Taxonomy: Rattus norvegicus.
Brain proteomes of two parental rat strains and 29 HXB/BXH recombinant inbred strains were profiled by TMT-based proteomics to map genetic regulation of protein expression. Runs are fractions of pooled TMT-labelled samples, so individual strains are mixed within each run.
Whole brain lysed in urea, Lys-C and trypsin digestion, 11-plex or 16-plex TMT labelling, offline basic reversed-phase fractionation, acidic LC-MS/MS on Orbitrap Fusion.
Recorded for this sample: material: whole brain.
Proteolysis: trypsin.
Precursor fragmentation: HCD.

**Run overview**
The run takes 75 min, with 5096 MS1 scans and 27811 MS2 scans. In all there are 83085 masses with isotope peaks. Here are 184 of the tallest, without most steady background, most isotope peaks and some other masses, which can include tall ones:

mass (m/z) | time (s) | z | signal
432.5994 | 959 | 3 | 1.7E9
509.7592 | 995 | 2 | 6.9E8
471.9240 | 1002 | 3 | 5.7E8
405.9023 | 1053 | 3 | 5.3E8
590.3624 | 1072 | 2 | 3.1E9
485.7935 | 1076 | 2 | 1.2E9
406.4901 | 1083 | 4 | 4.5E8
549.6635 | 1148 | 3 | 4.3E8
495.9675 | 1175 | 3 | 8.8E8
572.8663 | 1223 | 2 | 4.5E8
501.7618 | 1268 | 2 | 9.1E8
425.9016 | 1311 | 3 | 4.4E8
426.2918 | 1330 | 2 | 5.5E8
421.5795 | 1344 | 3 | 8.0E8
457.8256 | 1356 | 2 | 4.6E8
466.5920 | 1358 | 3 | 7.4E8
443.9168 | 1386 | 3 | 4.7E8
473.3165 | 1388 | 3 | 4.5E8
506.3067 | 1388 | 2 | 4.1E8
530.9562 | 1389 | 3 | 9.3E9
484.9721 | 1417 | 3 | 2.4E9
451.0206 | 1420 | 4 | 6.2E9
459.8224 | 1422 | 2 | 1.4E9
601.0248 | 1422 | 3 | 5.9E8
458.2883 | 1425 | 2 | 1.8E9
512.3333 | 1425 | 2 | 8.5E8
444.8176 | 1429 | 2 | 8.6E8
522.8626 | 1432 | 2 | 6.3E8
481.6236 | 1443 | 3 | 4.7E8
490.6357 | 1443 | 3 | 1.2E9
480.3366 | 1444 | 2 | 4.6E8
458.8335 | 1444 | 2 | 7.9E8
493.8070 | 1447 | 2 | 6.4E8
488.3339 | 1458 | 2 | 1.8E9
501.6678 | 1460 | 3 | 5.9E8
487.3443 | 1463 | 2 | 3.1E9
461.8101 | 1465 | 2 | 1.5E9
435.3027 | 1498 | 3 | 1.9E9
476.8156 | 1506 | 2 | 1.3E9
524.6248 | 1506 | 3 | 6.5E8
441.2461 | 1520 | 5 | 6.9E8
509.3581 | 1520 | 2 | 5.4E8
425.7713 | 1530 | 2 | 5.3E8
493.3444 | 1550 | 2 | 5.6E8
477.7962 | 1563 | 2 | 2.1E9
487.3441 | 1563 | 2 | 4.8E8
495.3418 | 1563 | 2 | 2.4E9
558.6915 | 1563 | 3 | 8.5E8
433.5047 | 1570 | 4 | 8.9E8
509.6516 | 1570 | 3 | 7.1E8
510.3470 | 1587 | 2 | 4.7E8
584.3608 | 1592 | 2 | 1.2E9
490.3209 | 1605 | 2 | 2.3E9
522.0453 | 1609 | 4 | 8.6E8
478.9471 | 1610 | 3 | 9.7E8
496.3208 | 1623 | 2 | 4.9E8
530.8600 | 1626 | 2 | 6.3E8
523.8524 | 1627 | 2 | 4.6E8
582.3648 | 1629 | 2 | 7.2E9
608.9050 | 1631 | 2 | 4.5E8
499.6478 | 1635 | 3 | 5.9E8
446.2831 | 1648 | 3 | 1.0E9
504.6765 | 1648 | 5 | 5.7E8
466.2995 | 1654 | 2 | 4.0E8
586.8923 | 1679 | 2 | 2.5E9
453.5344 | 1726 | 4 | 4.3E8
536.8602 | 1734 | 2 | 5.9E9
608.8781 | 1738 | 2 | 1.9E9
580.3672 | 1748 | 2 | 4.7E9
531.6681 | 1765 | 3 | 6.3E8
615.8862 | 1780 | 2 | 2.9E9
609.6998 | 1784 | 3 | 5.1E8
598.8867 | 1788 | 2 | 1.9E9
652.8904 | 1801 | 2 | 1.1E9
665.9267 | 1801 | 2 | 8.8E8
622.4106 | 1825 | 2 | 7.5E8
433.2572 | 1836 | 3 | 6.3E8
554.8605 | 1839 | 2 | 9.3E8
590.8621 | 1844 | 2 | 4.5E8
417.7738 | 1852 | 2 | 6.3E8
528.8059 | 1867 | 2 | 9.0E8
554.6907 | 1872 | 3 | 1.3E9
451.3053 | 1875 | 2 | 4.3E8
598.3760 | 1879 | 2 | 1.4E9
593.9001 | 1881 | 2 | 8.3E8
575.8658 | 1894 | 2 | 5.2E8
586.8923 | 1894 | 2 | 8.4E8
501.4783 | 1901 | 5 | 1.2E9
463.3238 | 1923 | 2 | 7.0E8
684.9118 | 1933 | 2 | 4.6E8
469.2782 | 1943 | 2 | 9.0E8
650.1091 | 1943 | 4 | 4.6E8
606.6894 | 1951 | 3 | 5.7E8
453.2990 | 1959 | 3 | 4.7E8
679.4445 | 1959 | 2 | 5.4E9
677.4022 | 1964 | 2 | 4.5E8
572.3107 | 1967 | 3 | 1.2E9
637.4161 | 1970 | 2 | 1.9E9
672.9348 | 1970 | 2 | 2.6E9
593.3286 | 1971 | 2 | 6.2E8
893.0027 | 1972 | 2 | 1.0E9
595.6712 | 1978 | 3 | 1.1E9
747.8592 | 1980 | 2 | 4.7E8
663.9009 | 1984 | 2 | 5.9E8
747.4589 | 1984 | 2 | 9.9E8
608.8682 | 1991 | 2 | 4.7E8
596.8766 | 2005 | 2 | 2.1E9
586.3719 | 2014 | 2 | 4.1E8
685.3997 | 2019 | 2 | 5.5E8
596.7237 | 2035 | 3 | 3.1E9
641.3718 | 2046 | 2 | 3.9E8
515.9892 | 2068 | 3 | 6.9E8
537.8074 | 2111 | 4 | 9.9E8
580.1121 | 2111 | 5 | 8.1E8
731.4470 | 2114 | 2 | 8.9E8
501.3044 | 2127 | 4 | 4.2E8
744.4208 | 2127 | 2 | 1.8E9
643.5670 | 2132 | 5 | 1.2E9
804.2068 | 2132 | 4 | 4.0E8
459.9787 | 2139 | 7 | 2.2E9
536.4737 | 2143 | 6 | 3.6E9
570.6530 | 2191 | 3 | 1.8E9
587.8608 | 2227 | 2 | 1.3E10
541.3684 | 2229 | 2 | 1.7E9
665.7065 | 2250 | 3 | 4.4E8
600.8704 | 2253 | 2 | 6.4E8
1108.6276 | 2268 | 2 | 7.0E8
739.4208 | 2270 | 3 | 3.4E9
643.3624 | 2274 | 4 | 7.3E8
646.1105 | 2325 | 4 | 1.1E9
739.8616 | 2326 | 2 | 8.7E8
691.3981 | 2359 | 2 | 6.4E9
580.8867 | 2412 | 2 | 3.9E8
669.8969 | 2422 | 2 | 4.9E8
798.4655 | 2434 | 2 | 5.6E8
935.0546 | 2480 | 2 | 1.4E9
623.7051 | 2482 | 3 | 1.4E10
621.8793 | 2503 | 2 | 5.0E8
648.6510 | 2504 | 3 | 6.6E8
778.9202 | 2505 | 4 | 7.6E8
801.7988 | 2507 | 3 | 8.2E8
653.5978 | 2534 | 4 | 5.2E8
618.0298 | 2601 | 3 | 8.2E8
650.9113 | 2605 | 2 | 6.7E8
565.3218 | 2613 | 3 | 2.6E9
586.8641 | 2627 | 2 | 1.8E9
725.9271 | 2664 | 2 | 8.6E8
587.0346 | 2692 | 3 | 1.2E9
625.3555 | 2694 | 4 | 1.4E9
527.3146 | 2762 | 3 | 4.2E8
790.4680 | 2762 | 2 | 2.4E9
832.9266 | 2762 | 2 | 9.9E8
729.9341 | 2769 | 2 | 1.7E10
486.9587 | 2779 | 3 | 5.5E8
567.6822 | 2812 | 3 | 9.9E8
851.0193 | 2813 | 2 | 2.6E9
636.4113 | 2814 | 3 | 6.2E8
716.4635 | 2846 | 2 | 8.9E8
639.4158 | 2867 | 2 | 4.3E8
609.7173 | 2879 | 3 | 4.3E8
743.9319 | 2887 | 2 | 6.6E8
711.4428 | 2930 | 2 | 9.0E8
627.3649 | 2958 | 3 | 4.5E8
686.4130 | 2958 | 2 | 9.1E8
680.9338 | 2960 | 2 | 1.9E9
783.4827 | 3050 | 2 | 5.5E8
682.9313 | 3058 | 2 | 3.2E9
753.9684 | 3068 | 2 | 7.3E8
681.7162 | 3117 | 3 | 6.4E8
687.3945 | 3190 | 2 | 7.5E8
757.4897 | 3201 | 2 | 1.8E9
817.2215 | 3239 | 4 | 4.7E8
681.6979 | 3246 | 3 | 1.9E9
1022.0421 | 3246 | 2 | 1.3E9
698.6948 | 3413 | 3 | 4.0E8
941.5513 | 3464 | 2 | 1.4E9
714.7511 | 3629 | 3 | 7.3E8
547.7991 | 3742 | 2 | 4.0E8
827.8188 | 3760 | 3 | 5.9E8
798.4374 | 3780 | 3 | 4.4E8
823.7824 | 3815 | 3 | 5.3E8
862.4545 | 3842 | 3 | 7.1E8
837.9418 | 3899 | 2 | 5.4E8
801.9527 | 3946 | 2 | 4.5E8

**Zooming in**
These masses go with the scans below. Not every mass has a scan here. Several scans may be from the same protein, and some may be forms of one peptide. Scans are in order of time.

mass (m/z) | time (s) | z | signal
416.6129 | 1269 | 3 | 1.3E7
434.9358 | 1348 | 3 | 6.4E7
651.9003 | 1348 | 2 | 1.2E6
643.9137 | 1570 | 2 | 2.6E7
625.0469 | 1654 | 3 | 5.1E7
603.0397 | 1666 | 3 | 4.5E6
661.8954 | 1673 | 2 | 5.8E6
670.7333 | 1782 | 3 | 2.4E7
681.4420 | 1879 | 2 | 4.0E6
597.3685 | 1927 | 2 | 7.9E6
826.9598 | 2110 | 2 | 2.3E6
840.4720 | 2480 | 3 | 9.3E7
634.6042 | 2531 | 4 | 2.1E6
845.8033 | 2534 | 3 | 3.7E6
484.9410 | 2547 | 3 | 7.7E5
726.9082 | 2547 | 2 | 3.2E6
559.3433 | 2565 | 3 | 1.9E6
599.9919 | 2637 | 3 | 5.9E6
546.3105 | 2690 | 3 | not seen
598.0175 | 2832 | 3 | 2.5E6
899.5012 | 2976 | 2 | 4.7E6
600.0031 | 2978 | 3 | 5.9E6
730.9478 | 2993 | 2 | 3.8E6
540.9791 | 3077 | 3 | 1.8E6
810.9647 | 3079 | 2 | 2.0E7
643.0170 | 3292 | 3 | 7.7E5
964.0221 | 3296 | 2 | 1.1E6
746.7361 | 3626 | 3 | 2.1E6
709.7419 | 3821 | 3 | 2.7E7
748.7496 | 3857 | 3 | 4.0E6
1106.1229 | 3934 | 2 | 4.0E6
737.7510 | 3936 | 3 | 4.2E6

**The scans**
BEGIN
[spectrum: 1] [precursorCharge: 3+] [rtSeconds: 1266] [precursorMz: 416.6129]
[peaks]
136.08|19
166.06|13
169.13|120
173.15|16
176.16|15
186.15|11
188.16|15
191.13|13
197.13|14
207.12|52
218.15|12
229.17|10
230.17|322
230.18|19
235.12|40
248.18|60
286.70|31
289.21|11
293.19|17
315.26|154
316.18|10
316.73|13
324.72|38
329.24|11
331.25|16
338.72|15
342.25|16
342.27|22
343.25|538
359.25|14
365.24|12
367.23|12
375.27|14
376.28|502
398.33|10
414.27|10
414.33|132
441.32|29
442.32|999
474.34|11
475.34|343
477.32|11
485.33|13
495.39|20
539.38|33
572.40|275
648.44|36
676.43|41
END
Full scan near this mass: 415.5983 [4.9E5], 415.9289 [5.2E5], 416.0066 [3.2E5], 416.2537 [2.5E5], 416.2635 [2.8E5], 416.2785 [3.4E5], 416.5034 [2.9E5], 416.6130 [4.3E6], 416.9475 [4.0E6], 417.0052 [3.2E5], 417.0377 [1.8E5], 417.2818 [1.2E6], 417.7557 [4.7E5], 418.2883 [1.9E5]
Peptide candidates: {"(tmt)-LVPHPVK(tmt)": 0.98}
Ions assigned: 376.28 (y1) | 475.34 (y2) | 572.40 (y3) | 286.70 (y3²⁺) | 343.25 (b1) | 442.32 (b2) | 539.38 (b3) | 676.43 (b4) | 338.72 (b4²⁺) | 359.25 (y1-NH3) | 315.26 (a1) | 414.33 (a2) | 648.44 (a4) | 169.13 (int(VP-CO)) | 197.13 (int(VP)) | 207.12 (int(PH-CO)) | 235.12 (int(PH)) | 230.17 (cleaved tag)

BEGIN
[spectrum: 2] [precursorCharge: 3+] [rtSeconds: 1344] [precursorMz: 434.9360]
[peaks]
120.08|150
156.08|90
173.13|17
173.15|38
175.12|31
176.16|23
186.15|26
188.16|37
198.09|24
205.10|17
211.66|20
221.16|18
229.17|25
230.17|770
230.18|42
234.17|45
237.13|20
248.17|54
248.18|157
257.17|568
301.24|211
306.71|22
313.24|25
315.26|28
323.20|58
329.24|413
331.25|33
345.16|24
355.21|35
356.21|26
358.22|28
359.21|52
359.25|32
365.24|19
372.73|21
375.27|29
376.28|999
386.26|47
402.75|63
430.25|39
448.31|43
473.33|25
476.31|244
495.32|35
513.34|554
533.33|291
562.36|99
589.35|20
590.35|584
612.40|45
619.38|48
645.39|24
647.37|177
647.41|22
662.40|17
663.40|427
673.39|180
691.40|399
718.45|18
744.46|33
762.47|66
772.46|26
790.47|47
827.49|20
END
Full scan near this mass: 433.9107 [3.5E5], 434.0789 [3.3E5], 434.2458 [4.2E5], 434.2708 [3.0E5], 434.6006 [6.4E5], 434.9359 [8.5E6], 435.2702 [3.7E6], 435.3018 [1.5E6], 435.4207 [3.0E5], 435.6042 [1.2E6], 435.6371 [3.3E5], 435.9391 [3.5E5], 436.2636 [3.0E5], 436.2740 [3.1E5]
Peptide candidates: {"(tmt)-VFGGTVHK(tmt)": 0.99}
Ions assigned: 376.28 (y1) | 513.34 (y2) | 257.17 (y2²⁺) | 612.40 (y3) | 306.71 (y3²⁺) | 827.49 (y6) | 329.24 (b1) | 476.31 (b2) | 533.33 (b3) | 590.35 (b4) | 691.40 (b5) | 790.47 (b6) | 359.25 (y1-NH3) | 495.32 (y2-H2O) | 673.39 (b5-H2O) | 772.46 (b6-H2O) | 301.24 (a1) | 448.31 (a2) | 562.36 (a4) | 663.40 (a5) | 762.47 (a6) | 205.10 (int(FG)) | 237.13 (int(VH)) | 120.08 (imm. F) | 230.17 (cleaved tag)

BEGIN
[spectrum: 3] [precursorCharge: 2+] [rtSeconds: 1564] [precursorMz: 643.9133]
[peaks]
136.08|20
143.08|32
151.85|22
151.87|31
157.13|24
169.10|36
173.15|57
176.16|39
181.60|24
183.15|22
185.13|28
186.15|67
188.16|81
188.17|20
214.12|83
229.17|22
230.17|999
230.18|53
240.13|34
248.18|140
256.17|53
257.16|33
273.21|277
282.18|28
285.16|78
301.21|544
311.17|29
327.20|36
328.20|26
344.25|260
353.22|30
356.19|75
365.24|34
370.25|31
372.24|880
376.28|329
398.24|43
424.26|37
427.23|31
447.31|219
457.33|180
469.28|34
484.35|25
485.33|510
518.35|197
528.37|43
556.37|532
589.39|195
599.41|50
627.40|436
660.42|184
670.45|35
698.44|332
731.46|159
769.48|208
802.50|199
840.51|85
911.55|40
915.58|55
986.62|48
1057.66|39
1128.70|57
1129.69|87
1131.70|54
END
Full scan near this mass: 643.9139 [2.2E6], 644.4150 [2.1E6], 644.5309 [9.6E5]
Peptide candidates: {"(tmt)-AAIAAAAAAK(tmt)": 0.99}
Ions assigned: 376.28 (y1) | 447.31 (y2) | 518.35 (y3) | 589.39 (y4) | 660.42 (y5) | 731.46 (y6) | 802.50 (y7) | 915.58 (y8) | 986.62 (y9) | 301.21 (b1) | 372.24 (b2) | 485.33 (b3) | 556.37 (b4) | 627.40 (b5) | 698.44 (b6) | 769.48 (b7) | 840.51 (b8) | 911.55 (b9) | 273.21 (a1) | 344.25 (a2) | 457.33 (a3) | 528.37 (a4) | 599.41 (a5) | 670.45 (a6) | 143.08 (int(AA)) | 157.13 (int(AI-CO)) | 185.13 (int(AI)) | 214.12 (int(AAA)) | 256.17 (int(AIA)) | 285.16 (int(AAAA)) | 327.20 (int(AIAA)) | 230.17 (cleaved tag)

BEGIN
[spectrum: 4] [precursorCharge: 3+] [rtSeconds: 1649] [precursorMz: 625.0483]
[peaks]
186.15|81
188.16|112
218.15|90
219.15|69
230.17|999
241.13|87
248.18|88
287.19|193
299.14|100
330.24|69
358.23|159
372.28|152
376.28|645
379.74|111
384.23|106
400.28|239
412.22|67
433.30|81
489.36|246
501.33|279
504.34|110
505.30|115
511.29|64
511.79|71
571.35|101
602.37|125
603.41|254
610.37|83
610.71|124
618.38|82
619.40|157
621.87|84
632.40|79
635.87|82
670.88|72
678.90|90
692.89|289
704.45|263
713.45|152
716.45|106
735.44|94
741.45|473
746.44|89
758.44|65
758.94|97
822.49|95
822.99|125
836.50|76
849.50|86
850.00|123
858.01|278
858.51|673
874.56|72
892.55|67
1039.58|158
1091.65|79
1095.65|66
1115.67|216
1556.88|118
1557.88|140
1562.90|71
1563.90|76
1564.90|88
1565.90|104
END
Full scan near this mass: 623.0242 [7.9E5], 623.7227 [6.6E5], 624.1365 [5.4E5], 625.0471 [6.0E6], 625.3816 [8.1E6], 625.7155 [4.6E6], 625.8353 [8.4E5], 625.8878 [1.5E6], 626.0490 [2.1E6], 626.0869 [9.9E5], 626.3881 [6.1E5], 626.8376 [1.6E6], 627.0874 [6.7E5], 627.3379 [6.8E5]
Peptide candidates: {"(tmt)-GLTTRPGSGLTNIK(tmt)": 0.99}
Ions assigned: 376.28 (y1) | 489.36 (y2) | 603.41 (y3) | 704.45 (y4) | 874.56 (y6) | 1115.67 (y9) | 287.19 (b1) | 400.28 (b2) | 501.33 (b3) | 602.37 (b4) | 379.74 (b5²⁺) | 635.87 (b11²⁺) | 692.89 (b12²⁺) | 741.45 (b5-NH3) | 1039.58 (b9-NH3) | 372.28 (a2) | 299.14 (int(PGSG)) | 412.22 (int(PGSGL)) | 230.17 (cleaved tag)

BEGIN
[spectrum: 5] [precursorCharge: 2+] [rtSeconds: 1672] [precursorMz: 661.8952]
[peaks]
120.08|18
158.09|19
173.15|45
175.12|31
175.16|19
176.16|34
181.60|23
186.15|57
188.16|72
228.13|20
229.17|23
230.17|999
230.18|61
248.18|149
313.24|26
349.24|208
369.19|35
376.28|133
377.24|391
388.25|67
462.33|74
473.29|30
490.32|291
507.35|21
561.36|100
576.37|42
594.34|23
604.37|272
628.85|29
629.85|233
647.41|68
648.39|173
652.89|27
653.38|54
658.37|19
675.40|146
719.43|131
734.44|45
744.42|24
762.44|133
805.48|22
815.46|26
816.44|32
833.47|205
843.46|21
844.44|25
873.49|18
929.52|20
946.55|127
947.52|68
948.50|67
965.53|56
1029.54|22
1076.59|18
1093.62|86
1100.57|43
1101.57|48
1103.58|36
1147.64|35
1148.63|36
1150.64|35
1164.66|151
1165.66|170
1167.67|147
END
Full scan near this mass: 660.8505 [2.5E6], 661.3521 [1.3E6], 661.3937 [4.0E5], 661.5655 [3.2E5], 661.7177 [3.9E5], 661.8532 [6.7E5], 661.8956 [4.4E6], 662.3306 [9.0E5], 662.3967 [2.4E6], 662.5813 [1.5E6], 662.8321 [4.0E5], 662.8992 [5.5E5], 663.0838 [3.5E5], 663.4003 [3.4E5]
Peptide candidates: {"(tmt)-FLNASANK(tmt)": 0.99}
Ions assigned: 376.28 (y1) | 561.36 (y3) | 648.39 (y4) | 719.43 (y5) | 946.55 (y7) | 377.24 (b1) | 490.32 (b2) | 604.37 (b3) | 675.40 (b4) | 762.44 (b5) | 833.47 (b6) | 947.52 (b7) | 473.29 (y2-NH3) | 929.52 (y7-NH3) | 744.42 (b5-H2O) | 815.46 (b6-H2O) | 816.44 (b6-NH3) | 349.24 (a1) | 462.33 (a2) | 576.37 (a3) | 647.41 (a4) | 734.44 (a5) | 805.48 (a6) | 652.89 (p-H2O²⁺) | 653.38 (p-NH3²⁺) | 228.13 (int(LN)) | 120.08 (imm. F) | 230.17 (cleaved tag)

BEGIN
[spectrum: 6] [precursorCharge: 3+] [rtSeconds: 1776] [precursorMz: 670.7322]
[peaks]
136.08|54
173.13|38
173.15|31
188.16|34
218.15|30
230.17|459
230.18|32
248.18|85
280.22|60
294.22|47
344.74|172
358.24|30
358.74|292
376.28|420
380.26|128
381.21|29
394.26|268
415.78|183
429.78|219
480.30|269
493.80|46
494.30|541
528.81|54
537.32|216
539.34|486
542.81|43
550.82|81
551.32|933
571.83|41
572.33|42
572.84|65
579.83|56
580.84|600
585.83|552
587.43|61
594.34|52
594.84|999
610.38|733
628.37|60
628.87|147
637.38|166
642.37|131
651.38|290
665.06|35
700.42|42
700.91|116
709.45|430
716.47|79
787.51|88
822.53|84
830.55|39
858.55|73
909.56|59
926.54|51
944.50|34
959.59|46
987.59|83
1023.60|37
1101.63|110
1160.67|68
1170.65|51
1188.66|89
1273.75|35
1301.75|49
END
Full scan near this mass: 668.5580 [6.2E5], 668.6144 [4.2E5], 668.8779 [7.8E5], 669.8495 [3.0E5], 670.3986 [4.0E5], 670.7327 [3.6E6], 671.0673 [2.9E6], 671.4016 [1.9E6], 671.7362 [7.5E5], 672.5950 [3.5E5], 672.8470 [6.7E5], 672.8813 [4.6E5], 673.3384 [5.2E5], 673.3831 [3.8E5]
Peptide candidates: {"(tmt)-K(tmt)EAAENSLVAYK(tmt)": 0.99}
Ions assigned: 376.28 (y1) | 539.34 (y2) | 610.38 (y3) | 709.45 (y4) | 822.53 (y5) | 909.56 (y6) | 1023.60 (y7) | 587.43 (b1) | 294.22 (b1²⁺) | 716.47 (b2) | 358.74 (b2²⁺) | 787.51 (b3) | 394.26 (b3²⁺) | 858.55 (b4) | 429.78 (b4²⁺) | 987.59 (b5) | 494.30 (b5²⁺) | 1101.63 (b6) | 551.32 (b6²⁺) | 1188.66 (b7) | 594.84 (b7²⁺) | 1301.75 (b8) | 651.38 (b8²⁺) | 700.91 (b9²⁺) | 542.81 (b6-NH3²⁺) | 1170.65 (b7-H2O) | 585.83 (b7-H2O²⁺) | 642.37 (b8-H2O²⁺) | 830.55 (a4) | 959.59 (a5) | 1160.67 (a7) | 1273.75 (a8) | 665.06 (p-NH3³⁺) | 136.08 (imm. Y) | 230.17 (cleaved tag)

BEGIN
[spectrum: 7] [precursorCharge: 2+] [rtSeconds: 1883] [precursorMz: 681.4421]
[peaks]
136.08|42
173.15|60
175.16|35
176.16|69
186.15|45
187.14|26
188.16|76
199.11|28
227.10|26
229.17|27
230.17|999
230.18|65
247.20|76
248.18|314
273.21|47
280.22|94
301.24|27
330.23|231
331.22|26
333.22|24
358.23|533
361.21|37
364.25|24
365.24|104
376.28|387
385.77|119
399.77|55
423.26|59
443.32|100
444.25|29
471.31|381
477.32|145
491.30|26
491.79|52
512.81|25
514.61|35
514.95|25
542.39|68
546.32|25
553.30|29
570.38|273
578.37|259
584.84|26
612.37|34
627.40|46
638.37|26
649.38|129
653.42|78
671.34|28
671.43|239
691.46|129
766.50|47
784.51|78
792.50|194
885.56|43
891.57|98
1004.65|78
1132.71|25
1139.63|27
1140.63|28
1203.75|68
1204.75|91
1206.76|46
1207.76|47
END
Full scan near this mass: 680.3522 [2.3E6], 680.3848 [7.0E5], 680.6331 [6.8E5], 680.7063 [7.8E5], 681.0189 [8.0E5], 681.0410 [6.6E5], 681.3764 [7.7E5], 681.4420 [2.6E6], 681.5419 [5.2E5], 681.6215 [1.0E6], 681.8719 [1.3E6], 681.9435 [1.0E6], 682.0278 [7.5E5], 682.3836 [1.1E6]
Peptide candidates: {"(tmt)-QLVTITTK(tmt)": 0.99}
Ions assigned: 376.28 (y1) | 477.32 (y2) | 578.37 (y3) | 691.46 (y4) | 792.50 (y5) | 891.57 (y6) | 1004.65 (y7) | 358.23 (b1) | 471.31 (b2) | 570.38 (b3) | 671.43 (b4) | 784.51 (b5) | 885.56 (b6) | 653.42 (b4-H2O) | 766.50 (b5-H2O) | 330.23 (a1) | 443.32 (a2) | 542.39 (a3) | 230.17 (cleaved tag)

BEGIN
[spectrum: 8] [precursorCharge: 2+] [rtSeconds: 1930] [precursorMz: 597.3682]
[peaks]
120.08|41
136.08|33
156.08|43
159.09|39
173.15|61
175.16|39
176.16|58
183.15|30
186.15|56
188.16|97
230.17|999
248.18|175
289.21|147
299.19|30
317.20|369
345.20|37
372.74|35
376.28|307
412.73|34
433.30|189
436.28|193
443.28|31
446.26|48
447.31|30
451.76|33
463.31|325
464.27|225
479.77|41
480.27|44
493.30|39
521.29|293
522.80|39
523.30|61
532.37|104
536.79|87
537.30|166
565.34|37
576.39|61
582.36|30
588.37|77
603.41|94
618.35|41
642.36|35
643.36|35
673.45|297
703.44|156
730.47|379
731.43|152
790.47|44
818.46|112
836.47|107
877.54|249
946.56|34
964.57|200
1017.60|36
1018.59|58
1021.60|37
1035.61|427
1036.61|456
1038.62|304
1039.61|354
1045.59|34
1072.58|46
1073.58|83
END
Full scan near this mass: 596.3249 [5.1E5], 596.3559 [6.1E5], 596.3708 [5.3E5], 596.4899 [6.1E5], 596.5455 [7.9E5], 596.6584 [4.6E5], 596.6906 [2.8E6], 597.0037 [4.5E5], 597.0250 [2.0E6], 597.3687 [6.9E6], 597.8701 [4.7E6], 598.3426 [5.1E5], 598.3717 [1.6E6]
Peptide candidates: {"(tmt)-SFGPLSK(tmt)": 0.99}
Ions assigned: 376.28 (y1) | 463.31 (y2) | 576.39 (y3) | 673.45 (y4) | 730.47 (y5) | 877.54 (y6) | 317.20 (b1) | 464.27 (b2) | 521.29 (b3) | 618.35 (b4) | 731.43 (b5) | 818.46 (b6) | 446.26 (b2-H2O) | 289.21 (a1) | 436.28 (a2) | 493.30 (a3) | 703.44 (a5) | 790.47 (a6) | 588.37 (p-H2O²⁺) | 120.08 (imm. F) | 230.17 (cleaved tag)

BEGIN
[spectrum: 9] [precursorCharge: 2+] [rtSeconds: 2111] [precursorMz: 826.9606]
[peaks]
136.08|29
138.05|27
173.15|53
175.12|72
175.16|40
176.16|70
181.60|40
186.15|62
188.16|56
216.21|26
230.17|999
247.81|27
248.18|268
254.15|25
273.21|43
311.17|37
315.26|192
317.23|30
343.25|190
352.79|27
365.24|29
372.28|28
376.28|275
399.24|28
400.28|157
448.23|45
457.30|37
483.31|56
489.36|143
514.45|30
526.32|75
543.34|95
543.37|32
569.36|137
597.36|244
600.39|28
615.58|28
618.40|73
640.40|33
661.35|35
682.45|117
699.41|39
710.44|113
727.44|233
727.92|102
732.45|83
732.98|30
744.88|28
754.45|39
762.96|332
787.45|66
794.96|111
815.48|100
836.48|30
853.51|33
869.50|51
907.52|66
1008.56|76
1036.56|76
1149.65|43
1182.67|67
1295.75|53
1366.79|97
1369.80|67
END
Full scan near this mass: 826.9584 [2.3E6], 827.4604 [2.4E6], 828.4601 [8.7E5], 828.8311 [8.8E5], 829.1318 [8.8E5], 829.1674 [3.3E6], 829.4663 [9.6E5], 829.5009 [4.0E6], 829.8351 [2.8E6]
Peptide candidates: {"(tmt)-LGM(ox)NLM(ox)NELK(tmt)": 0.99}
Ions assigned: 376.28 (y1) | 489.36 (y2) | 618.40 (y3) | 732.45 (y4) | 343.25 (b1) | 400.28 (b2) | 661.35 (b4) | 600.39 (y3-H2O) | 815.48 (y5-CH4SO) | 483.31 (b3-CH4SO) | 597.36 (b4-CH4SO) | 710.44 (b5-CH4SO) | 315.26 (a1) | 372.28 (a2) | 794.96 (p-CH4SO²⁺) | 230.17 (cleaved tag)

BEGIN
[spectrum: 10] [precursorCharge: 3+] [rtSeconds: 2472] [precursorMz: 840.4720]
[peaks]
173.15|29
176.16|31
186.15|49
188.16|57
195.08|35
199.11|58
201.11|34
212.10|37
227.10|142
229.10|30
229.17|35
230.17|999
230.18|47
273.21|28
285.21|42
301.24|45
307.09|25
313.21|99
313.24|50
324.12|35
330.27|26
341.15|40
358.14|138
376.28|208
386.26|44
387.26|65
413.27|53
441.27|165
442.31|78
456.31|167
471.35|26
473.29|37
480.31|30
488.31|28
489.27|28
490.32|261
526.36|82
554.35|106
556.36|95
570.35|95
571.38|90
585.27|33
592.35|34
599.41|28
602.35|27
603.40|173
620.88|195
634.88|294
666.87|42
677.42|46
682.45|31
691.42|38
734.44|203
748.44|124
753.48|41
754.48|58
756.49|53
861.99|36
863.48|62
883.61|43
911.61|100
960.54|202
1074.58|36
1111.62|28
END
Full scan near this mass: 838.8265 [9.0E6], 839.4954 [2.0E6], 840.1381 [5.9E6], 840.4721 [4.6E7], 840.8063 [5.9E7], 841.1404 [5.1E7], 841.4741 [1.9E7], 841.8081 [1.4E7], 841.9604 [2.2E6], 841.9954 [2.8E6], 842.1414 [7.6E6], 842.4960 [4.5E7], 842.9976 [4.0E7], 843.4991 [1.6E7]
Peptide candidates: {"(tmt)-MQLK(tmt)PM(ox)EINPEMLNK(tmt)": 0.95, "(tmt)-M(ox)QLK(tmt)PMEINPEMLNK(tmt)": 0.05}
Ions assigned for the first candidate: 376.28 (y1) | 490.32 (y2) | 603.40 (y3) | 734.44 (y4) | 863.48 (y5) | 960.54 (y6) | 1074.58 (y7) | 489.27 (b2) | 602.35 (b3) | 480.31 (b4²⁺) | 666.87 (b7²⁺) | 473.29 (y2-NH3) | 341.15 (int(NPE)) | 358.14 (int(PEM)) | 585.27 (int(PEMLN)) | 599.41 (int(QLK(tmt))) | 230.17 (cleaved tag)

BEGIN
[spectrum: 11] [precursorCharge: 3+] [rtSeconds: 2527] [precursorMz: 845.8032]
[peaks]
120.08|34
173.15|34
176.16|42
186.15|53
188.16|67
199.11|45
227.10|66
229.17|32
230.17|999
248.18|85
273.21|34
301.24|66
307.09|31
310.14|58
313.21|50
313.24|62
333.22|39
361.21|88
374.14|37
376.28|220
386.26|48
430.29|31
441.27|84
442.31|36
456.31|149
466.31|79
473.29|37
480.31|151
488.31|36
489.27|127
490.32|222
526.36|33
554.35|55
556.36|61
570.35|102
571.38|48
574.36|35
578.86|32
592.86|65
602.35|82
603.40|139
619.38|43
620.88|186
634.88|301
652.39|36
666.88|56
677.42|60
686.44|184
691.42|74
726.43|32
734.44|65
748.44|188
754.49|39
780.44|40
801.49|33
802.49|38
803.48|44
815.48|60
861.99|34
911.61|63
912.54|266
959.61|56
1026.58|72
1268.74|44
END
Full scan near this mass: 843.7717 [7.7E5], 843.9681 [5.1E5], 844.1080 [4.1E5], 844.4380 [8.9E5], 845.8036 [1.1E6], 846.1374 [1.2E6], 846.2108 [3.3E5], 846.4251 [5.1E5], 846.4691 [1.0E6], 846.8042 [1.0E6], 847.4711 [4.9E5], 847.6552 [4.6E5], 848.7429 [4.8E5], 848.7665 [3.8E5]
Relative to scan 10, the neutral mass is about 15.99 Da heavier. Shared peaks include that scan's b2, b3, b4²⁺, b7²⁺, y1, y2 and y3.
Peptide candidates: {"(tmt)-MQLK(tmt)PM(ox)EINPEM(ox)LNK(tmt)": 0.98}
Ions assigned: 376.28 (y1) | 490.32 (y2) | 603.40 (y3) | 361.21 (b1) | 489.27 (b2) | 602.35 (b3) | 959.61 (b4) | 480.31 (b4²⁺) | 666.88 (b7²⁺) | 780.44 (b9²⁺) | 473.29 (y2-NH3) | 686.44 (y4-CH4SO) | 815.48 (y5-CH4SO) | 912.54 (y6-CH4SO) | 1026.58 (y7-CH4SO) | 1268.74 (b7-CH4SO) | 333.22 (a1) | 574.36 (a3) | 374.14 (int(PM(ox)E)) | 230.17 (cleaved tag)

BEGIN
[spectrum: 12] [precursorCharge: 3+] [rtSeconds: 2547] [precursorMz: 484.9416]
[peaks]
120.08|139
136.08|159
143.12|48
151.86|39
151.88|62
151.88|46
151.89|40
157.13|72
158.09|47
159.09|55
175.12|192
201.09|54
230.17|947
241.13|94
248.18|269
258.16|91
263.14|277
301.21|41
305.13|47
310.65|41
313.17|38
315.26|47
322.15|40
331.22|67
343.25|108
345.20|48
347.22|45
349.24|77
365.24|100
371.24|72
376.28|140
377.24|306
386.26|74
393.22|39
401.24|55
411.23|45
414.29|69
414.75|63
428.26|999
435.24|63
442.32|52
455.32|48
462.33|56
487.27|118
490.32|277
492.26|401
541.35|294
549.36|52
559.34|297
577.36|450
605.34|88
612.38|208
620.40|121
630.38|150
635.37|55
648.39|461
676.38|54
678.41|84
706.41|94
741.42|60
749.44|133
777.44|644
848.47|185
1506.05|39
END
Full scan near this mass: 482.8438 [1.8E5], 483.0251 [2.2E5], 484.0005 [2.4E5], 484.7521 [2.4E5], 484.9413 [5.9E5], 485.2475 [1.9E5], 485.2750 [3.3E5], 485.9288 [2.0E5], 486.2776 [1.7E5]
Peptide candidates: {"(tmt)-FLSAEAIGIM(ox)R": 0.99}
Ions assigned: 175.12 (y1) | 322.15 (y2) | 435.24 (y3) | 492.26 (y4) | 605.34 (y5) | 676.38 (y6) | 377.24 (b1) | 490.32 (b2) | 577.36 (b3) | 648.39 (b4) | 777.44 (b5) | 848.47 (b6) | 158.09 (y1-NH3) | 258.16 (y2-CH4SO) | 305.13 (y2-NH3) | 371.24 (y3-CH4SO) | 428.26 (y4-CH4SO) | 541.35 (y5-CH4SO) | 612.38 (y6-CH4SO) | 741.42 (y7-CH4SO) | 559.34 (b3-H2O) | 630.38 (b4-H2O) | 349.24 (a1) | 462.33 (a2) | 549.36 (a3) | 620.40 (a4) | 749.44 (a5) | 201.09 (int(AE)) | 120.08 (imm. F) | 230.17 (cleaved tag)

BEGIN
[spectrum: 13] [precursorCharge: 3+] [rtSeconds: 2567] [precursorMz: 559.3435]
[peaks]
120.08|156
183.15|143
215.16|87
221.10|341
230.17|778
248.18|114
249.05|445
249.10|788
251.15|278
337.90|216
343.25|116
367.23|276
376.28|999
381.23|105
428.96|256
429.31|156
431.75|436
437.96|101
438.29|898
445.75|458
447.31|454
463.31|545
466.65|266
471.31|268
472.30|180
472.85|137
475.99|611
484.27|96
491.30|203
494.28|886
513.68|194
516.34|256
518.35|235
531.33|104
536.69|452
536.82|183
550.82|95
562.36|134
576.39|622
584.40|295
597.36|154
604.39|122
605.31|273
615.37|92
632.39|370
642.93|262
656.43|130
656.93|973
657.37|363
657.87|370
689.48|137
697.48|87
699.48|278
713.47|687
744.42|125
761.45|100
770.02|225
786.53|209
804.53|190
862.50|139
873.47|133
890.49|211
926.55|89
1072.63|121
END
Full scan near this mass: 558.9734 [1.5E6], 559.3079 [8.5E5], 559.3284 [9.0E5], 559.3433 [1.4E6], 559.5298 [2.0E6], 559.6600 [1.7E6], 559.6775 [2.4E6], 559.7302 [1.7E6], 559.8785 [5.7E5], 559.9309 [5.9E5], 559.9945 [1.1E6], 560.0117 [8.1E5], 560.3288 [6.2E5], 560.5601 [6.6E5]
Peptide candidates: {"(tmt)-RDLFEPILSK(tmt)": 0.99}
Ions assigned: 376.28 (y1) | 463.31 (y2) | 576.39 (y3) | 689.48 (y4) | 786.53 (y5) | 251.15 (b2²⁺) | 761.45 (b4) | 381.23 (b4²⁺) | 890.49 (b5) | 445.75 (b5²⁺) | 494.28 (b6²⁺) | 550.82 (b7²⁺) | 484.27 (b2-NH3) | 597.36 (b3-NH3) | 744.42 (b4-NH3) | 873.47 (b5-NH3) | 862.50 (a5) | 120.08 (imm. F) | 230.17 (cleaved tag)

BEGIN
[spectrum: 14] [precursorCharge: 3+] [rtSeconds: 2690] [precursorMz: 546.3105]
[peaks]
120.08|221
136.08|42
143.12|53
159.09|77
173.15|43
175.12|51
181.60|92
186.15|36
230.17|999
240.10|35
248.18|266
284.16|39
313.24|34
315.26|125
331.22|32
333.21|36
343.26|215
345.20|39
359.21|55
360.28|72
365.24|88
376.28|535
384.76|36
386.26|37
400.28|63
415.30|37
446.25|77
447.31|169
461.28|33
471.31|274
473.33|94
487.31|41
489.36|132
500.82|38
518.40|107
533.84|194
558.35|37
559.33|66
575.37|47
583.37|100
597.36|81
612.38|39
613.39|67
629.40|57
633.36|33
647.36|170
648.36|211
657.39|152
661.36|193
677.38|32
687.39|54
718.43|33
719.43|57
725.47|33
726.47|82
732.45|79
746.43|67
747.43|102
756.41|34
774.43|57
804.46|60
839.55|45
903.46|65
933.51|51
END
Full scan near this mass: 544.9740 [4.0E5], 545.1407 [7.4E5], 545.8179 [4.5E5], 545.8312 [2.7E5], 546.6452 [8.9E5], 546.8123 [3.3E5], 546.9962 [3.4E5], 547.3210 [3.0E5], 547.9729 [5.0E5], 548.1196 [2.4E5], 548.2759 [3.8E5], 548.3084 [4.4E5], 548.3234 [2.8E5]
Relative to scan 9, the neutral mass is about 16.00 Da lighter. Shared peaks include that scan's b1, b2, b4, y1, y2 and y4.
Peptide candidates: {"(tmt)-LGM(ox)NLMNELK(tmt)": 0.99}
Ions assigned: 376.28 (y1) | 489.36 (y2) | 732.45 (y4) | 343.26 (b1) | 400.28 (b2) | 661.36 (b4) | 774.43 (b5) | 597.36 (b4-CH4SO) | 315.26 (a1) | 633.36 (a4) | 230.17 (cleaved tag)

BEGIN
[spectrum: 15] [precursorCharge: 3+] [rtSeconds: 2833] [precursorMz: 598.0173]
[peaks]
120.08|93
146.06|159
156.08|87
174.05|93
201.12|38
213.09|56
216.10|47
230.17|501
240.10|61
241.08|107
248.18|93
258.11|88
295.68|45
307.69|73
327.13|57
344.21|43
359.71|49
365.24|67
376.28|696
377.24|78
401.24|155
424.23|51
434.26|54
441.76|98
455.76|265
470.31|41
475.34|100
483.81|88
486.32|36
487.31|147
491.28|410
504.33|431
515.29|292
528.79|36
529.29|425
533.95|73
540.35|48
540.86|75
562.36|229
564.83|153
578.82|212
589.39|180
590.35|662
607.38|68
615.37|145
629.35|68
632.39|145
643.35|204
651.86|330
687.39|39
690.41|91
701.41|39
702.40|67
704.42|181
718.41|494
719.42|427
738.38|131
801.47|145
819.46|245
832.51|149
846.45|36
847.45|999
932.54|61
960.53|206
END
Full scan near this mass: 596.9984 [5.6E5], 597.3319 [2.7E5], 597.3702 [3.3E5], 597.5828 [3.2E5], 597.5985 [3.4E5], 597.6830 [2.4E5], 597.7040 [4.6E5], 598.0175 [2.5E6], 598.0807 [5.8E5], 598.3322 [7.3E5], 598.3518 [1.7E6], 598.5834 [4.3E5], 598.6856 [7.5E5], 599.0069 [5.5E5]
Peptide candidates: {"(tmt)-FGGVQELLSQQK(tmt)": 0.99}
Ions assigned: 376.28 (y1) | 504.33 (y2) | 632.39 (y3) | 719.42 (y4) | 832.51 (y5) | 377.24 (b1) | 434.26 (b2) | 491.28 (b3) | 590.35 (b4) | 718.41 (b5) | 847.45 (b6) | 960.53 (b7) | 486.32 (y2-H2O) | 487.31 (y2-NH3) | 615.37 (y3-NH3) | 701.41 (y4-H2O) | 702.40 (y4-NH3) | 562.36 (a4) | 690.41 (a5) | 819.46 (a6) | 932.54 (a7) | 201.12 (int(LS)) | 216.10 (int(SQ)) | 240.10 (int(QE-H2O)) | 258.11 (int(QE)) | 120.08 (imm. F) | 230.17 (cleaved tag)

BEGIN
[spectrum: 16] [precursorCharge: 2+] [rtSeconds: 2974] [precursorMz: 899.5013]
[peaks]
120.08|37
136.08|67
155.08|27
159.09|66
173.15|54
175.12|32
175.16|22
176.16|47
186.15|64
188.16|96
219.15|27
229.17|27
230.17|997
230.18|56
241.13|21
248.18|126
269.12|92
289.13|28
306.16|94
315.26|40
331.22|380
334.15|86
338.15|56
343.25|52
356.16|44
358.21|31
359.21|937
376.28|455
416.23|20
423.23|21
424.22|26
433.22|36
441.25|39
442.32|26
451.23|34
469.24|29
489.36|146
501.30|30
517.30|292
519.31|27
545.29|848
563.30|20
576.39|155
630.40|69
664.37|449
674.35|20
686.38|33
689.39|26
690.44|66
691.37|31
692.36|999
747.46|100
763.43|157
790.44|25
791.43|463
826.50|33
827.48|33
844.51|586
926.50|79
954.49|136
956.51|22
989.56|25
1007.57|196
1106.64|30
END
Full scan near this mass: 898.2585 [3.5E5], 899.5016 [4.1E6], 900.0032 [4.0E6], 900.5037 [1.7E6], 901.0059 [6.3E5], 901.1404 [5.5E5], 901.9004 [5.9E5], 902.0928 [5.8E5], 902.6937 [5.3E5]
Peptide candidates: {"(tmt)-EWFVYPGNSLK(tmt)": 0.99}
Ions assigned: 376.28 (y1) | 489.36 (y2) | 576.39 (y3) | 690.44 (y4) | 747.46 (y5) | 844.51 (y6) | 1007.57 (y7) | 1106.64 (y8) | 359.21 (b1) | 545.29 (b2) | 692.36 (b3) | 791.43 (b4) | 954.49 (b5) | 826.50 (y6-H2O) | 827.48 (y6-NH3) | 989.56 (y7-H2O) | 674.35 (b3-H2O) | 331.22 (a1) | 517.30 (a2) | 664.37 (a3) | 763.43 (a4) | 926.50 (a5) | 155.08 (int(PG)) | 269.12 (int(PGN)) | 306.16 (int(WF-CO)) | 334.15 (int(WF)) | 356.16 (int(PGNS)) | 433.22 (int(WFV)) | 469.24 (int(PGNSL)) | 120.08 (imm. F) | 136.08 (imm. Y) | 159.09 (imm. W) | 230.17 (cleaved tag)

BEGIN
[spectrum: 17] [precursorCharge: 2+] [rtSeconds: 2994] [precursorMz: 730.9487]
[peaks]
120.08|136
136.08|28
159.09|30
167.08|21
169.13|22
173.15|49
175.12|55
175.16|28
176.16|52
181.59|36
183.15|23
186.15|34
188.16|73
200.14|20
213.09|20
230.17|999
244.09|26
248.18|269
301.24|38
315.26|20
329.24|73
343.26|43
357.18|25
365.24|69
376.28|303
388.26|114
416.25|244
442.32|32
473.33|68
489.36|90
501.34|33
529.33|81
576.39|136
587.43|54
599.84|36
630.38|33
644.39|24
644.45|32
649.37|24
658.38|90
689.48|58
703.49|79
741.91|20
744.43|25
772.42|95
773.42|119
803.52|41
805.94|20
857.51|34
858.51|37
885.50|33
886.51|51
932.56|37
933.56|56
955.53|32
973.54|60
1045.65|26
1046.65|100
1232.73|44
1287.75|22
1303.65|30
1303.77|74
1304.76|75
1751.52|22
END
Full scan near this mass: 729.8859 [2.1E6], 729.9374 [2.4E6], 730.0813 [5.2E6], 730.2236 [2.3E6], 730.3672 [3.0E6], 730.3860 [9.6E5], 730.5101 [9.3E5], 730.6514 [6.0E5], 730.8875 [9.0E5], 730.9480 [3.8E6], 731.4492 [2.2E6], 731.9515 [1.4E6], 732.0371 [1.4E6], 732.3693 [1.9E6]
Peptide candidates: {"(tmt)-WLENISLK(tmt)": 0.99}
Ions assigned: 376.28 (y1) | 489.36 (y2) | 576.39 (y3) | 689.48 (y4) | 803.52 (y5) | 932.56 (y6) | 1045.65 (y7) | 416.25 (b1) | 529.33 (b2) | 658.38 (b3) | 772.42 (b4) | 885.50 (b5) | 388.26 (a1) | 501.34 (a2) | 630.38 (a3) | 744.43 (a4) | 857.51 (a5) | 357.18 (int(LEN)) | 159.09 (imm. W) | 230.17 (cleaved tag) | 858.51 (a5 isotope)

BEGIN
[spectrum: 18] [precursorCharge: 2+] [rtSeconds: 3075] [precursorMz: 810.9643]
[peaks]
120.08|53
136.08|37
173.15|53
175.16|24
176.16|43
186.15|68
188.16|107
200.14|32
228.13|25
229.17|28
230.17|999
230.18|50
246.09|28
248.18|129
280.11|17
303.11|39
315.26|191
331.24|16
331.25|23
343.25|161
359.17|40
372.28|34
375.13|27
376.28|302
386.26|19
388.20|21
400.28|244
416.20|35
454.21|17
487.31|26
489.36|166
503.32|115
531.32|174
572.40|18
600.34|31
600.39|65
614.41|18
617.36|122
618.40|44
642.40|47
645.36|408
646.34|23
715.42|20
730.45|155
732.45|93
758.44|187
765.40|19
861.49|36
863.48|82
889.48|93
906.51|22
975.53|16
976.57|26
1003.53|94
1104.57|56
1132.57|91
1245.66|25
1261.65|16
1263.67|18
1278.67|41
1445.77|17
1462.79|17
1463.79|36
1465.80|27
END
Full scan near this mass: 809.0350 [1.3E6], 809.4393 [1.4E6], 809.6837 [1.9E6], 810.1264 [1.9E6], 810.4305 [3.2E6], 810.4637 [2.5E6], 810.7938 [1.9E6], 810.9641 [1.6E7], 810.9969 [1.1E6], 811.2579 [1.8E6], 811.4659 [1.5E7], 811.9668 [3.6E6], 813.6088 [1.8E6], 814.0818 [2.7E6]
Compared with scan 14, this peptide measures about 16.00 Da lighter. The peaks in common include scan 14's b1, b2, y1, y2 and y4. Shifted by that mass: scan 14's b4 to 645.36, b5 to 758.44.
Peptide candidates: {"(tmt)-LGMNLMNELK(tmt)": 0.99}
Ions assigned: 376.28 (y1) | 489.36 (y2) | 618.40 (y3) | 732.45 (y4) | 863.48 (y5) | 976.57 (y6) | 1278.67 (y9) | 343.25 (b1) | 400.28 (b2) | 531.32 (b3) | 645.36 (b4) | 758.44 (b5) | 889.48 (b6) | 1003.53 (b7) | 1132.57 (b8) | 1245.66 (b9) | 600.39 (y3-H2O) | 715.42 (y4-NH3) | 1261.65 (y9-NH3) | 315.26 (a1) | 372.28 (a2) | 503.32 (a3) | 617.36 (a4) | 730.45 (a5) | 861.49 (a6) | 975.53 (a7) | 1104.57 (a8) | 200.14 (int(NL-CO)) | 228.13 (int(NL)) | 246.09 (int(MN)) | 303.11 (int(GMN)) | 359.17 (int(MNL)) | 375.13 (int(MNE)) | 416.20 (int(GMNL)) | 230.17 (cleaved tag)

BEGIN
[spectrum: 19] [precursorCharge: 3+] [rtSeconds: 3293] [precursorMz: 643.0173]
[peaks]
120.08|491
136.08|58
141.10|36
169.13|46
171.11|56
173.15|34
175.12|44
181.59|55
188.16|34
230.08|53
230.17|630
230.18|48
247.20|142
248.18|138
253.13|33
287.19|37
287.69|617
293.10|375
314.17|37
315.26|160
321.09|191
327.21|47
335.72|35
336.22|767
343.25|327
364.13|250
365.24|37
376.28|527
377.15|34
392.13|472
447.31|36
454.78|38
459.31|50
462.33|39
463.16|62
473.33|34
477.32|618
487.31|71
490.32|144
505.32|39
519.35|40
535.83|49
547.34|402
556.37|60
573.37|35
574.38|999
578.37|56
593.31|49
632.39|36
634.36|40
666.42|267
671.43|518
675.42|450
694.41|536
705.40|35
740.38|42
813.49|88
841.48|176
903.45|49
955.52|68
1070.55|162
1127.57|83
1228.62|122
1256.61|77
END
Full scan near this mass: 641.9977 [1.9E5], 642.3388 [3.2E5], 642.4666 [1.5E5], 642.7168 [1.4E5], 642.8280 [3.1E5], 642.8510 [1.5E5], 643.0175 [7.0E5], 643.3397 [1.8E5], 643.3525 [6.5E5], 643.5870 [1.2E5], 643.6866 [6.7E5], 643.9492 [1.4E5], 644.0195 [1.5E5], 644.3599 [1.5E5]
Peptide candidates: {"(tmt)-IFGFFNDGEPPTK(tmt)": 0.99}
Ions assigned: 376.28 (y1) | 477.32 (y2) | 574.38 (y3) | 287.69 (y3²⁺) | 671.43 (y4) | 336.22 (y4²⁺) | 343.25 (b1) | 490.32 (b2) | 547.34 (b3) | 694.41 (b4) | 841.48 (b5) | 955.52 (b6) | 1070.55 (b7) | 1127.57 (b8) | 1256.61 (b9) | 459.31 (y2-H2O) | 556.37 (y3-H2O) | 327.21 (y4-H2O²⁺) | 315.26 (a1) | 462.33 (a2) | 519.35 (a3) | 666.42 (a4) | 813.49 (a5) | 1228.62 (a9) | 230.08 (int(ND)) | 377.15 (int(FND)) | 120.08 (imm. F) | 230.17 (cleaved tag)

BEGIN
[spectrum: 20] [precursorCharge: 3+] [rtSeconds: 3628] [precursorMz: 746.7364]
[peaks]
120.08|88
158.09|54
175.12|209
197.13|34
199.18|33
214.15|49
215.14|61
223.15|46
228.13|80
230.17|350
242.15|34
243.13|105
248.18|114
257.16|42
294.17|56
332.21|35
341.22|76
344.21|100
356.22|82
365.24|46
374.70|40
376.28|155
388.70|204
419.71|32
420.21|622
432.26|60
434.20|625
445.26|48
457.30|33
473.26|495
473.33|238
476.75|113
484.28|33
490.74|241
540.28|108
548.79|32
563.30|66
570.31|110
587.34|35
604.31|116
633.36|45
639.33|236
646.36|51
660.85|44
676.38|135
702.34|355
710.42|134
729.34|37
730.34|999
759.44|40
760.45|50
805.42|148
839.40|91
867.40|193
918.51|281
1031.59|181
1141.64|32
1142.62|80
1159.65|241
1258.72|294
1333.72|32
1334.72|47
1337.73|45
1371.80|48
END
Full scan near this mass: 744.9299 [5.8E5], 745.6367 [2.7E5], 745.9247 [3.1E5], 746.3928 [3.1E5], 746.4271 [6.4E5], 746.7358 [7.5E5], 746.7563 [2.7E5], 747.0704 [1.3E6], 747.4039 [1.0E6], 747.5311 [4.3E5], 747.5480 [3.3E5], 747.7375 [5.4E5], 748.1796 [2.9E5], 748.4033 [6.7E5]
Peptide candidates: {"(tmt)-NEPC(cam)HIVQILEIMSAVR": 0.99}
Ions assigned: 175.12 (y1) | 432.26 (y4) | 563.30 (y5) | 676.38 (y6) | 805.42 (y7) | 918.51 (y8) | 1031.59 (y9) | 1159.65 (y10) | 1258.72 (y11) | 1371.80 (y12) | 344.21 (b1) | 473.26 (b2) | 570.31 (b3) | 730.34 (b4) | 867.40 (b5) | 434.20 (b5²⁺) | 490.74 (b6²⁺) | 540.28 (b7²⁺) | 604.31 (b8²⁺) | 660.85 (b9²⁺) | 158.09 (y1-NH3) | 257.16 (y2-NH3) | 1141.64 (y10-H2O) | 1142.62 (y10-NH3) | 445.26 (a2) | 702.34 (a4) | 839.40 (a5) | 214.15 (int(QI-CO)) | 215.14 (int(LE-CO)) | 228.13 (int(VQ)) | 242.15 (int(QI)) | 243.13 (int(LE)) | 341.22 (int(IVQ)) | 356.22 (int(ILE)) | 484.28 (int(QILE)) | 230.17 (cleaved tag)

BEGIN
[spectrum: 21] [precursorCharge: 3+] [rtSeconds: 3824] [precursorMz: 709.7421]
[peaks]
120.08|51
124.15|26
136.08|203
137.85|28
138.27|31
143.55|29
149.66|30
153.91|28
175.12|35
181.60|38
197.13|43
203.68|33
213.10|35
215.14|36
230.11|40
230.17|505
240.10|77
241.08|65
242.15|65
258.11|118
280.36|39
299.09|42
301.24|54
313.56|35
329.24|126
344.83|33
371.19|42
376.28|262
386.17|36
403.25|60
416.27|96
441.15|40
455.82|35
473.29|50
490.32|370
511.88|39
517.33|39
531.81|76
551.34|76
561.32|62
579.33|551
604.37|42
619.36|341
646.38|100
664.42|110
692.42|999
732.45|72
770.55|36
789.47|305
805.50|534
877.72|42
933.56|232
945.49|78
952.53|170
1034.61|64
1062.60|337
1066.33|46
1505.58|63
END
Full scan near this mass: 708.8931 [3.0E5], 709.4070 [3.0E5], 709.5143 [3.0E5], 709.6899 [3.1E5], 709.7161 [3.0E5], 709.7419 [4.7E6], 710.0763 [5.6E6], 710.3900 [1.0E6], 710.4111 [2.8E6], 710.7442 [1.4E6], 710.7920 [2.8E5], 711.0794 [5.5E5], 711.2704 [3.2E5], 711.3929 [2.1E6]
Peptide candidates: {"(tmt)-VSYLLQEIYGIENK(tmt)": 0.99}
Ions assigned: 376.28 (y1) | 490.32 (y2) | 619.36 (y3) | 732.45 (y4) | 789.47 (y5) | 952.53 (y6) | 329.24 (b1) | 416.27 (b2) | 579.33 (b3) | 692.42 (b4) | 805.50 (b5) | 933.56 (b6) | 1062.60 (b7) | 473.29 (y2-NH3) | 561.32 (b3-H2O) | 301.24 (a1) | 551.34 (a3) | 664.42 (a4) | 1034.61 (a7) | 230.11 (int(QE-CO)) | 240.10 (int(QE-H2O)) | 242.15 (int(LQ)) | 258.11 (int(QE)) | 371.19 (int(LQE)) | 136.08 (imm. Y) | 230.17 (cleaved tag)

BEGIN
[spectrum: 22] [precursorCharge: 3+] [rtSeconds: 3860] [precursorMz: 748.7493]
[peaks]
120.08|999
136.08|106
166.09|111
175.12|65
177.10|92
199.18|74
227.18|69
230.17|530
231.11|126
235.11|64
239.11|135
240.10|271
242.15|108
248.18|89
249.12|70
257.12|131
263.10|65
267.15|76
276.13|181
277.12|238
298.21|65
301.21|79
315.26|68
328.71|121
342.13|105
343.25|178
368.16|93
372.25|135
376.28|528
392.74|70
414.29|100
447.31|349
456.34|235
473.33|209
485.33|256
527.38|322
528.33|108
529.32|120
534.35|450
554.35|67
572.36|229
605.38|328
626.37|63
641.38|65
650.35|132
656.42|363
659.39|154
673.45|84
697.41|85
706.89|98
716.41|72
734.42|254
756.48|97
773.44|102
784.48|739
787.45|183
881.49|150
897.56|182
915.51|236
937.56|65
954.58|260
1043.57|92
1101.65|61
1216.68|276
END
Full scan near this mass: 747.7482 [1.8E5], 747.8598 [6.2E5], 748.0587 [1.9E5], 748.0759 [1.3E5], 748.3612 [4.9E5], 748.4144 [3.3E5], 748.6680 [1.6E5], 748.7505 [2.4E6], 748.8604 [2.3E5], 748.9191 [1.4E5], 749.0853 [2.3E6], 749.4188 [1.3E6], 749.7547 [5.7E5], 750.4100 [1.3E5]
Peptide candidates: {"(tmt)-LLAEQLGFDFFEASAK(tmt)": 0.99}
Ions assigned: 376.28 (y1) | 447.31 (y2) | 534.35 (y3) | 605.38 (y4) | 734.42 (y5) | 881.49 (y6) | 343.25 (b1) | 456.34 (b2) | 527.38 (b3) | 656.42 (b4) | 784.48 (b5) | 897.56 (b6) | 954.58 (b7) | 1101.65 (b8) | 1216.68 (b9) | 716.41 (y5-H2O) | 937.56 (b7-NH3) | 315.26 (a1) | 756.48 (a5) | 235.11 (int(FD-CO)) | 242.15 (int(QL)) | 249.12 (int(FE-CO)) | 263.10 (int(FD)) | 277.12 (int(FE)) | 120.08 (imm. F) | 230.17 (cleaved tag)

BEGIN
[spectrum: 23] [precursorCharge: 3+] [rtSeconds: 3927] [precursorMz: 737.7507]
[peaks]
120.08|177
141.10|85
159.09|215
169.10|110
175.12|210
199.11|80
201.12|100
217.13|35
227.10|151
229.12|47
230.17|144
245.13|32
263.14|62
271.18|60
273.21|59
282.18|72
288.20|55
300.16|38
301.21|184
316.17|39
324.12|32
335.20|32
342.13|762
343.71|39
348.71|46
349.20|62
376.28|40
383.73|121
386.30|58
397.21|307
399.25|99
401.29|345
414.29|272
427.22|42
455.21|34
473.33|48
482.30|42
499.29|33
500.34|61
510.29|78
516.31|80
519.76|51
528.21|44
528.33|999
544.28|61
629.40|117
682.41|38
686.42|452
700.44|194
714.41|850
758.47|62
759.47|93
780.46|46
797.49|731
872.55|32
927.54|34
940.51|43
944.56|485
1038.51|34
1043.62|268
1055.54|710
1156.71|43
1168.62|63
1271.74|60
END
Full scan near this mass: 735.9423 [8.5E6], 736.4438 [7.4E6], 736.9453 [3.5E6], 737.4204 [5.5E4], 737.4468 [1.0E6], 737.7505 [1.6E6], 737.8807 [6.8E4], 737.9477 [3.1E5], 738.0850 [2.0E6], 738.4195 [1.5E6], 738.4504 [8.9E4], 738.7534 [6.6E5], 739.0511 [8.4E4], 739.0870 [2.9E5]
Peptide candidates: {"(tmt)-AINWPEDIVFPALDILR": 0.99}
Ions assigned: 175.12 (y1) | 288.20 (y2) | 401.29 (y3) | 516.31 (y4) | 629.40 (y5) | 700.44 (y6) | 797.49 (y7) | 399.25 (y7²⁺) | 944.56 (y8) | 1043.62 (y9) | 1156.71 (y10) | 1271.74 (y11) | 301.21 (b1) | 414.29 (b2) | 528.33 (b3) | 714.41 (b4) | 940.51 (b6) | 1055.54 (b7) | 1168.62 (b8) | 271.18 (y2-NH3) | 499.29 (y4-NH3) | 780.46 (y7-NH3) | 927.54 (y8-NH3) | 1038.51 (b7-NH3) | 273.21 (a1) | 386.30 (a2) | 500.34 (a3) | 686.42 (a4) | 141.10 (int(PA-CO)) | 169.10 (int(PA)) | 199.11 (int(PE-CO)) | 201.12 (int(DI-CO)) | 217.13 (int(FP-CO)) | 227.10 (int(PE)) | 229.12 (int(DI)) | 245.13 (int(FP)) | 282.18 (int(PAL)) | 300.16 (int(ALD)) | 316.17 (int(FPA)) | 324.12 (int(PED-H2O)) | 342.13 (int(PED)) | 397.21 (int(PALD)) | 455.21 (int(PEDI)) | 510.29 (int(PALDI)) | 528.21 (int(WPED)) | 120.08 (imm. F) | 159.09 (imm. W) | 230.17 (cleaved tag)

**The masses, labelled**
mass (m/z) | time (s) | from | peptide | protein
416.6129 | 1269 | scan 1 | (tmt)-LVPHPVK(tmt) | Plxnc1
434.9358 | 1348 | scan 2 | (tmt)-VFGGTVHK(tmt) | Gmps
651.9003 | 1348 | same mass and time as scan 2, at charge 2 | (tmt)-VFGGTVHK(tmt) | Gmps
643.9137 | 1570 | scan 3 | (tmt)-AAIAAAAAAK(tmt) | Rpl14
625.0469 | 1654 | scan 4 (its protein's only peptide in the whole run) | (tmt)-GLTTRPGSGLTNIK(tmt) | App (rests on one peptide)
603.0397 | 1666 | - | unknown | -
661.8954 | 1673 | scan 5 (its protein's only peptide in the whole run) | (tmt)-FLNASANK(tmt) | Phlpp1 (rests on one peptide)
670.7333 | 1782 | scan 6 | (tmt)-K(tmt)EAAENSLVAYK(tmt) | Ywhae
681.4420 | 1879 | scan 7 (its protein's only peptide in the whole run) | (tmt)-QLVTITTK(tmt) | Git2 (rests on one peptide)
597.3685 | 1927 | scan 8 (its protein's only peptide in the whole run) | (tmt)-SFGPLSK(tmt) | Ephb3 (rests on one peptide)
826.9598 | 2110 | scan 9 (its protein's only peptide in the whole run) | (tmt)-LGM(ox)NLM(ox)NELK(tmt) | Tpd52l1 (rests on one peptide)
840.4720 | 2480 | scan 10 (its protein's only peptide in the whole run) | (tmt)-MQLK(tmt)PM(ox)EINPEMLNK(tmt) (site uncertain) | Uchl1 (rests on one peptide)
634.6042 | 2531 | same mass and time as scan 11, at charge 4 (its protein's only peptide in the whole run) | (tmt)-MQLK(tmt)PM(ox)EINPEM(ox)LNK(tmt) | Uchl1 (rests on one peptide)
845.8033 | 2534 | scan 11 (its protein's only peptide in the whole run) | (tmt)-MQLK(tmt)PM(ox)EINPEM(ox)LNK(tmt) | Uchl1 (rests on one peptide)
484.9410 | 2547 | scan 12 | (tmt)-FLSAEAIGIM(ox)R | Pkn1
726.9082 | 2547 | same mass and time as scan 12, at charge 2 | (tmt)-FLSAEAIGIM(ox)R | Pkn1
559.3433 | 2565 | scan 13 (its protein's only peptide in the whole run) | (tmt)-RDLFEPILSK(tmt) | Ip6k1 (rests on one peptide)
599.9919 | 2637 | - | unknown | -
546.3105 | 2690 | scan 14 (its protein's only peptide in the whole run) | (tmt)-LGM(ox)NLMNELK(tmt) | Tpd52l1 (rests on one peptide)
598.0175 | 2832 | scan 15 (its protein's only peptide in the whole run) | (tmt)-FGGVQELLSQQK(tmt) | Similar to chromosome 6 open reading frame 130; hypothetical 9.7 kDa protein dJ34B21.3 (Predicted), isoform CRA_a (A6JIF0) (rests on one peptide)
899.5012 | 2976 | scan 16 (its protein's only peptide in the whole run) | (tmt)-EWFVYPGNSLK(tmt) | Fam120b (rests on one peptide)
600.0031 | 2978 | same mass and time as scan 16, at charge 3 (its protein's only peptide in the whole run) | (tmt)-EWFVYPGNSLK(tmt) | Fam120b (rests on one peptide)
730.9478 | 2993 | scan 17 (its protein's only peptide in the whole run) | (tmt)-WLENISLK(tmt) | Tfb1m (rests on one peptide)
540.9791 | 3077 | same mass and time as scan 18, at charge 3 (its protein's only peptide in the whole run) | (tmt)-LGMNLMNELK(tmt) | Tpd52l1 (rests on one peptide)
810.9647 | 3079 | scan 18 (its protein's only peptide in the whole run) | (tmt)-LGMNLMNELK(tmt) | Tpd52l1 (rests on one peptide)
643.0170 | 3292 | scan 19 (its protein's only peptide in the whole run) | (tmt)-IFGFFNDGEPPTK(tmt) | Fam118b (rests on one peptide)
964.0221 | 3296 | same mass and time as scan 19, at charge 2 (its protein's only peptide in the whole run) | (tmt)-IFGFFNDGEPPTK(tmt) | Fam118b (rests on one peptide)
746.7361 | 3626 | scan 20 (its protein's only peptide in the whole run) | (tmt)-NEPC(cam)HIVQILEIMSAVR | Tatdn1 (rests on one peptide)
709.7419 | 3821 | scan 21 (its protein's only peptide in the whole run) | (tmt)-VSYLLQEIYGIENK(tmt) | Mgrn1 (rests on one peptide)
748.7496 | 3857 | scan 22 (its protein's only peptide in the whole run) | (tmt)-LLAEQLGFDFFEASAK(tmt) | Rab3b (rests on one peptide)
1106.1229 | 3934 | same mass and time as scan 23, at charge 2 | (tmt)-AINWPEDIVFPALDILR | Plaa
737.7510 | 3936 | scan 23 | (tmt)-AINWPEDIVFPALDILR | Plaa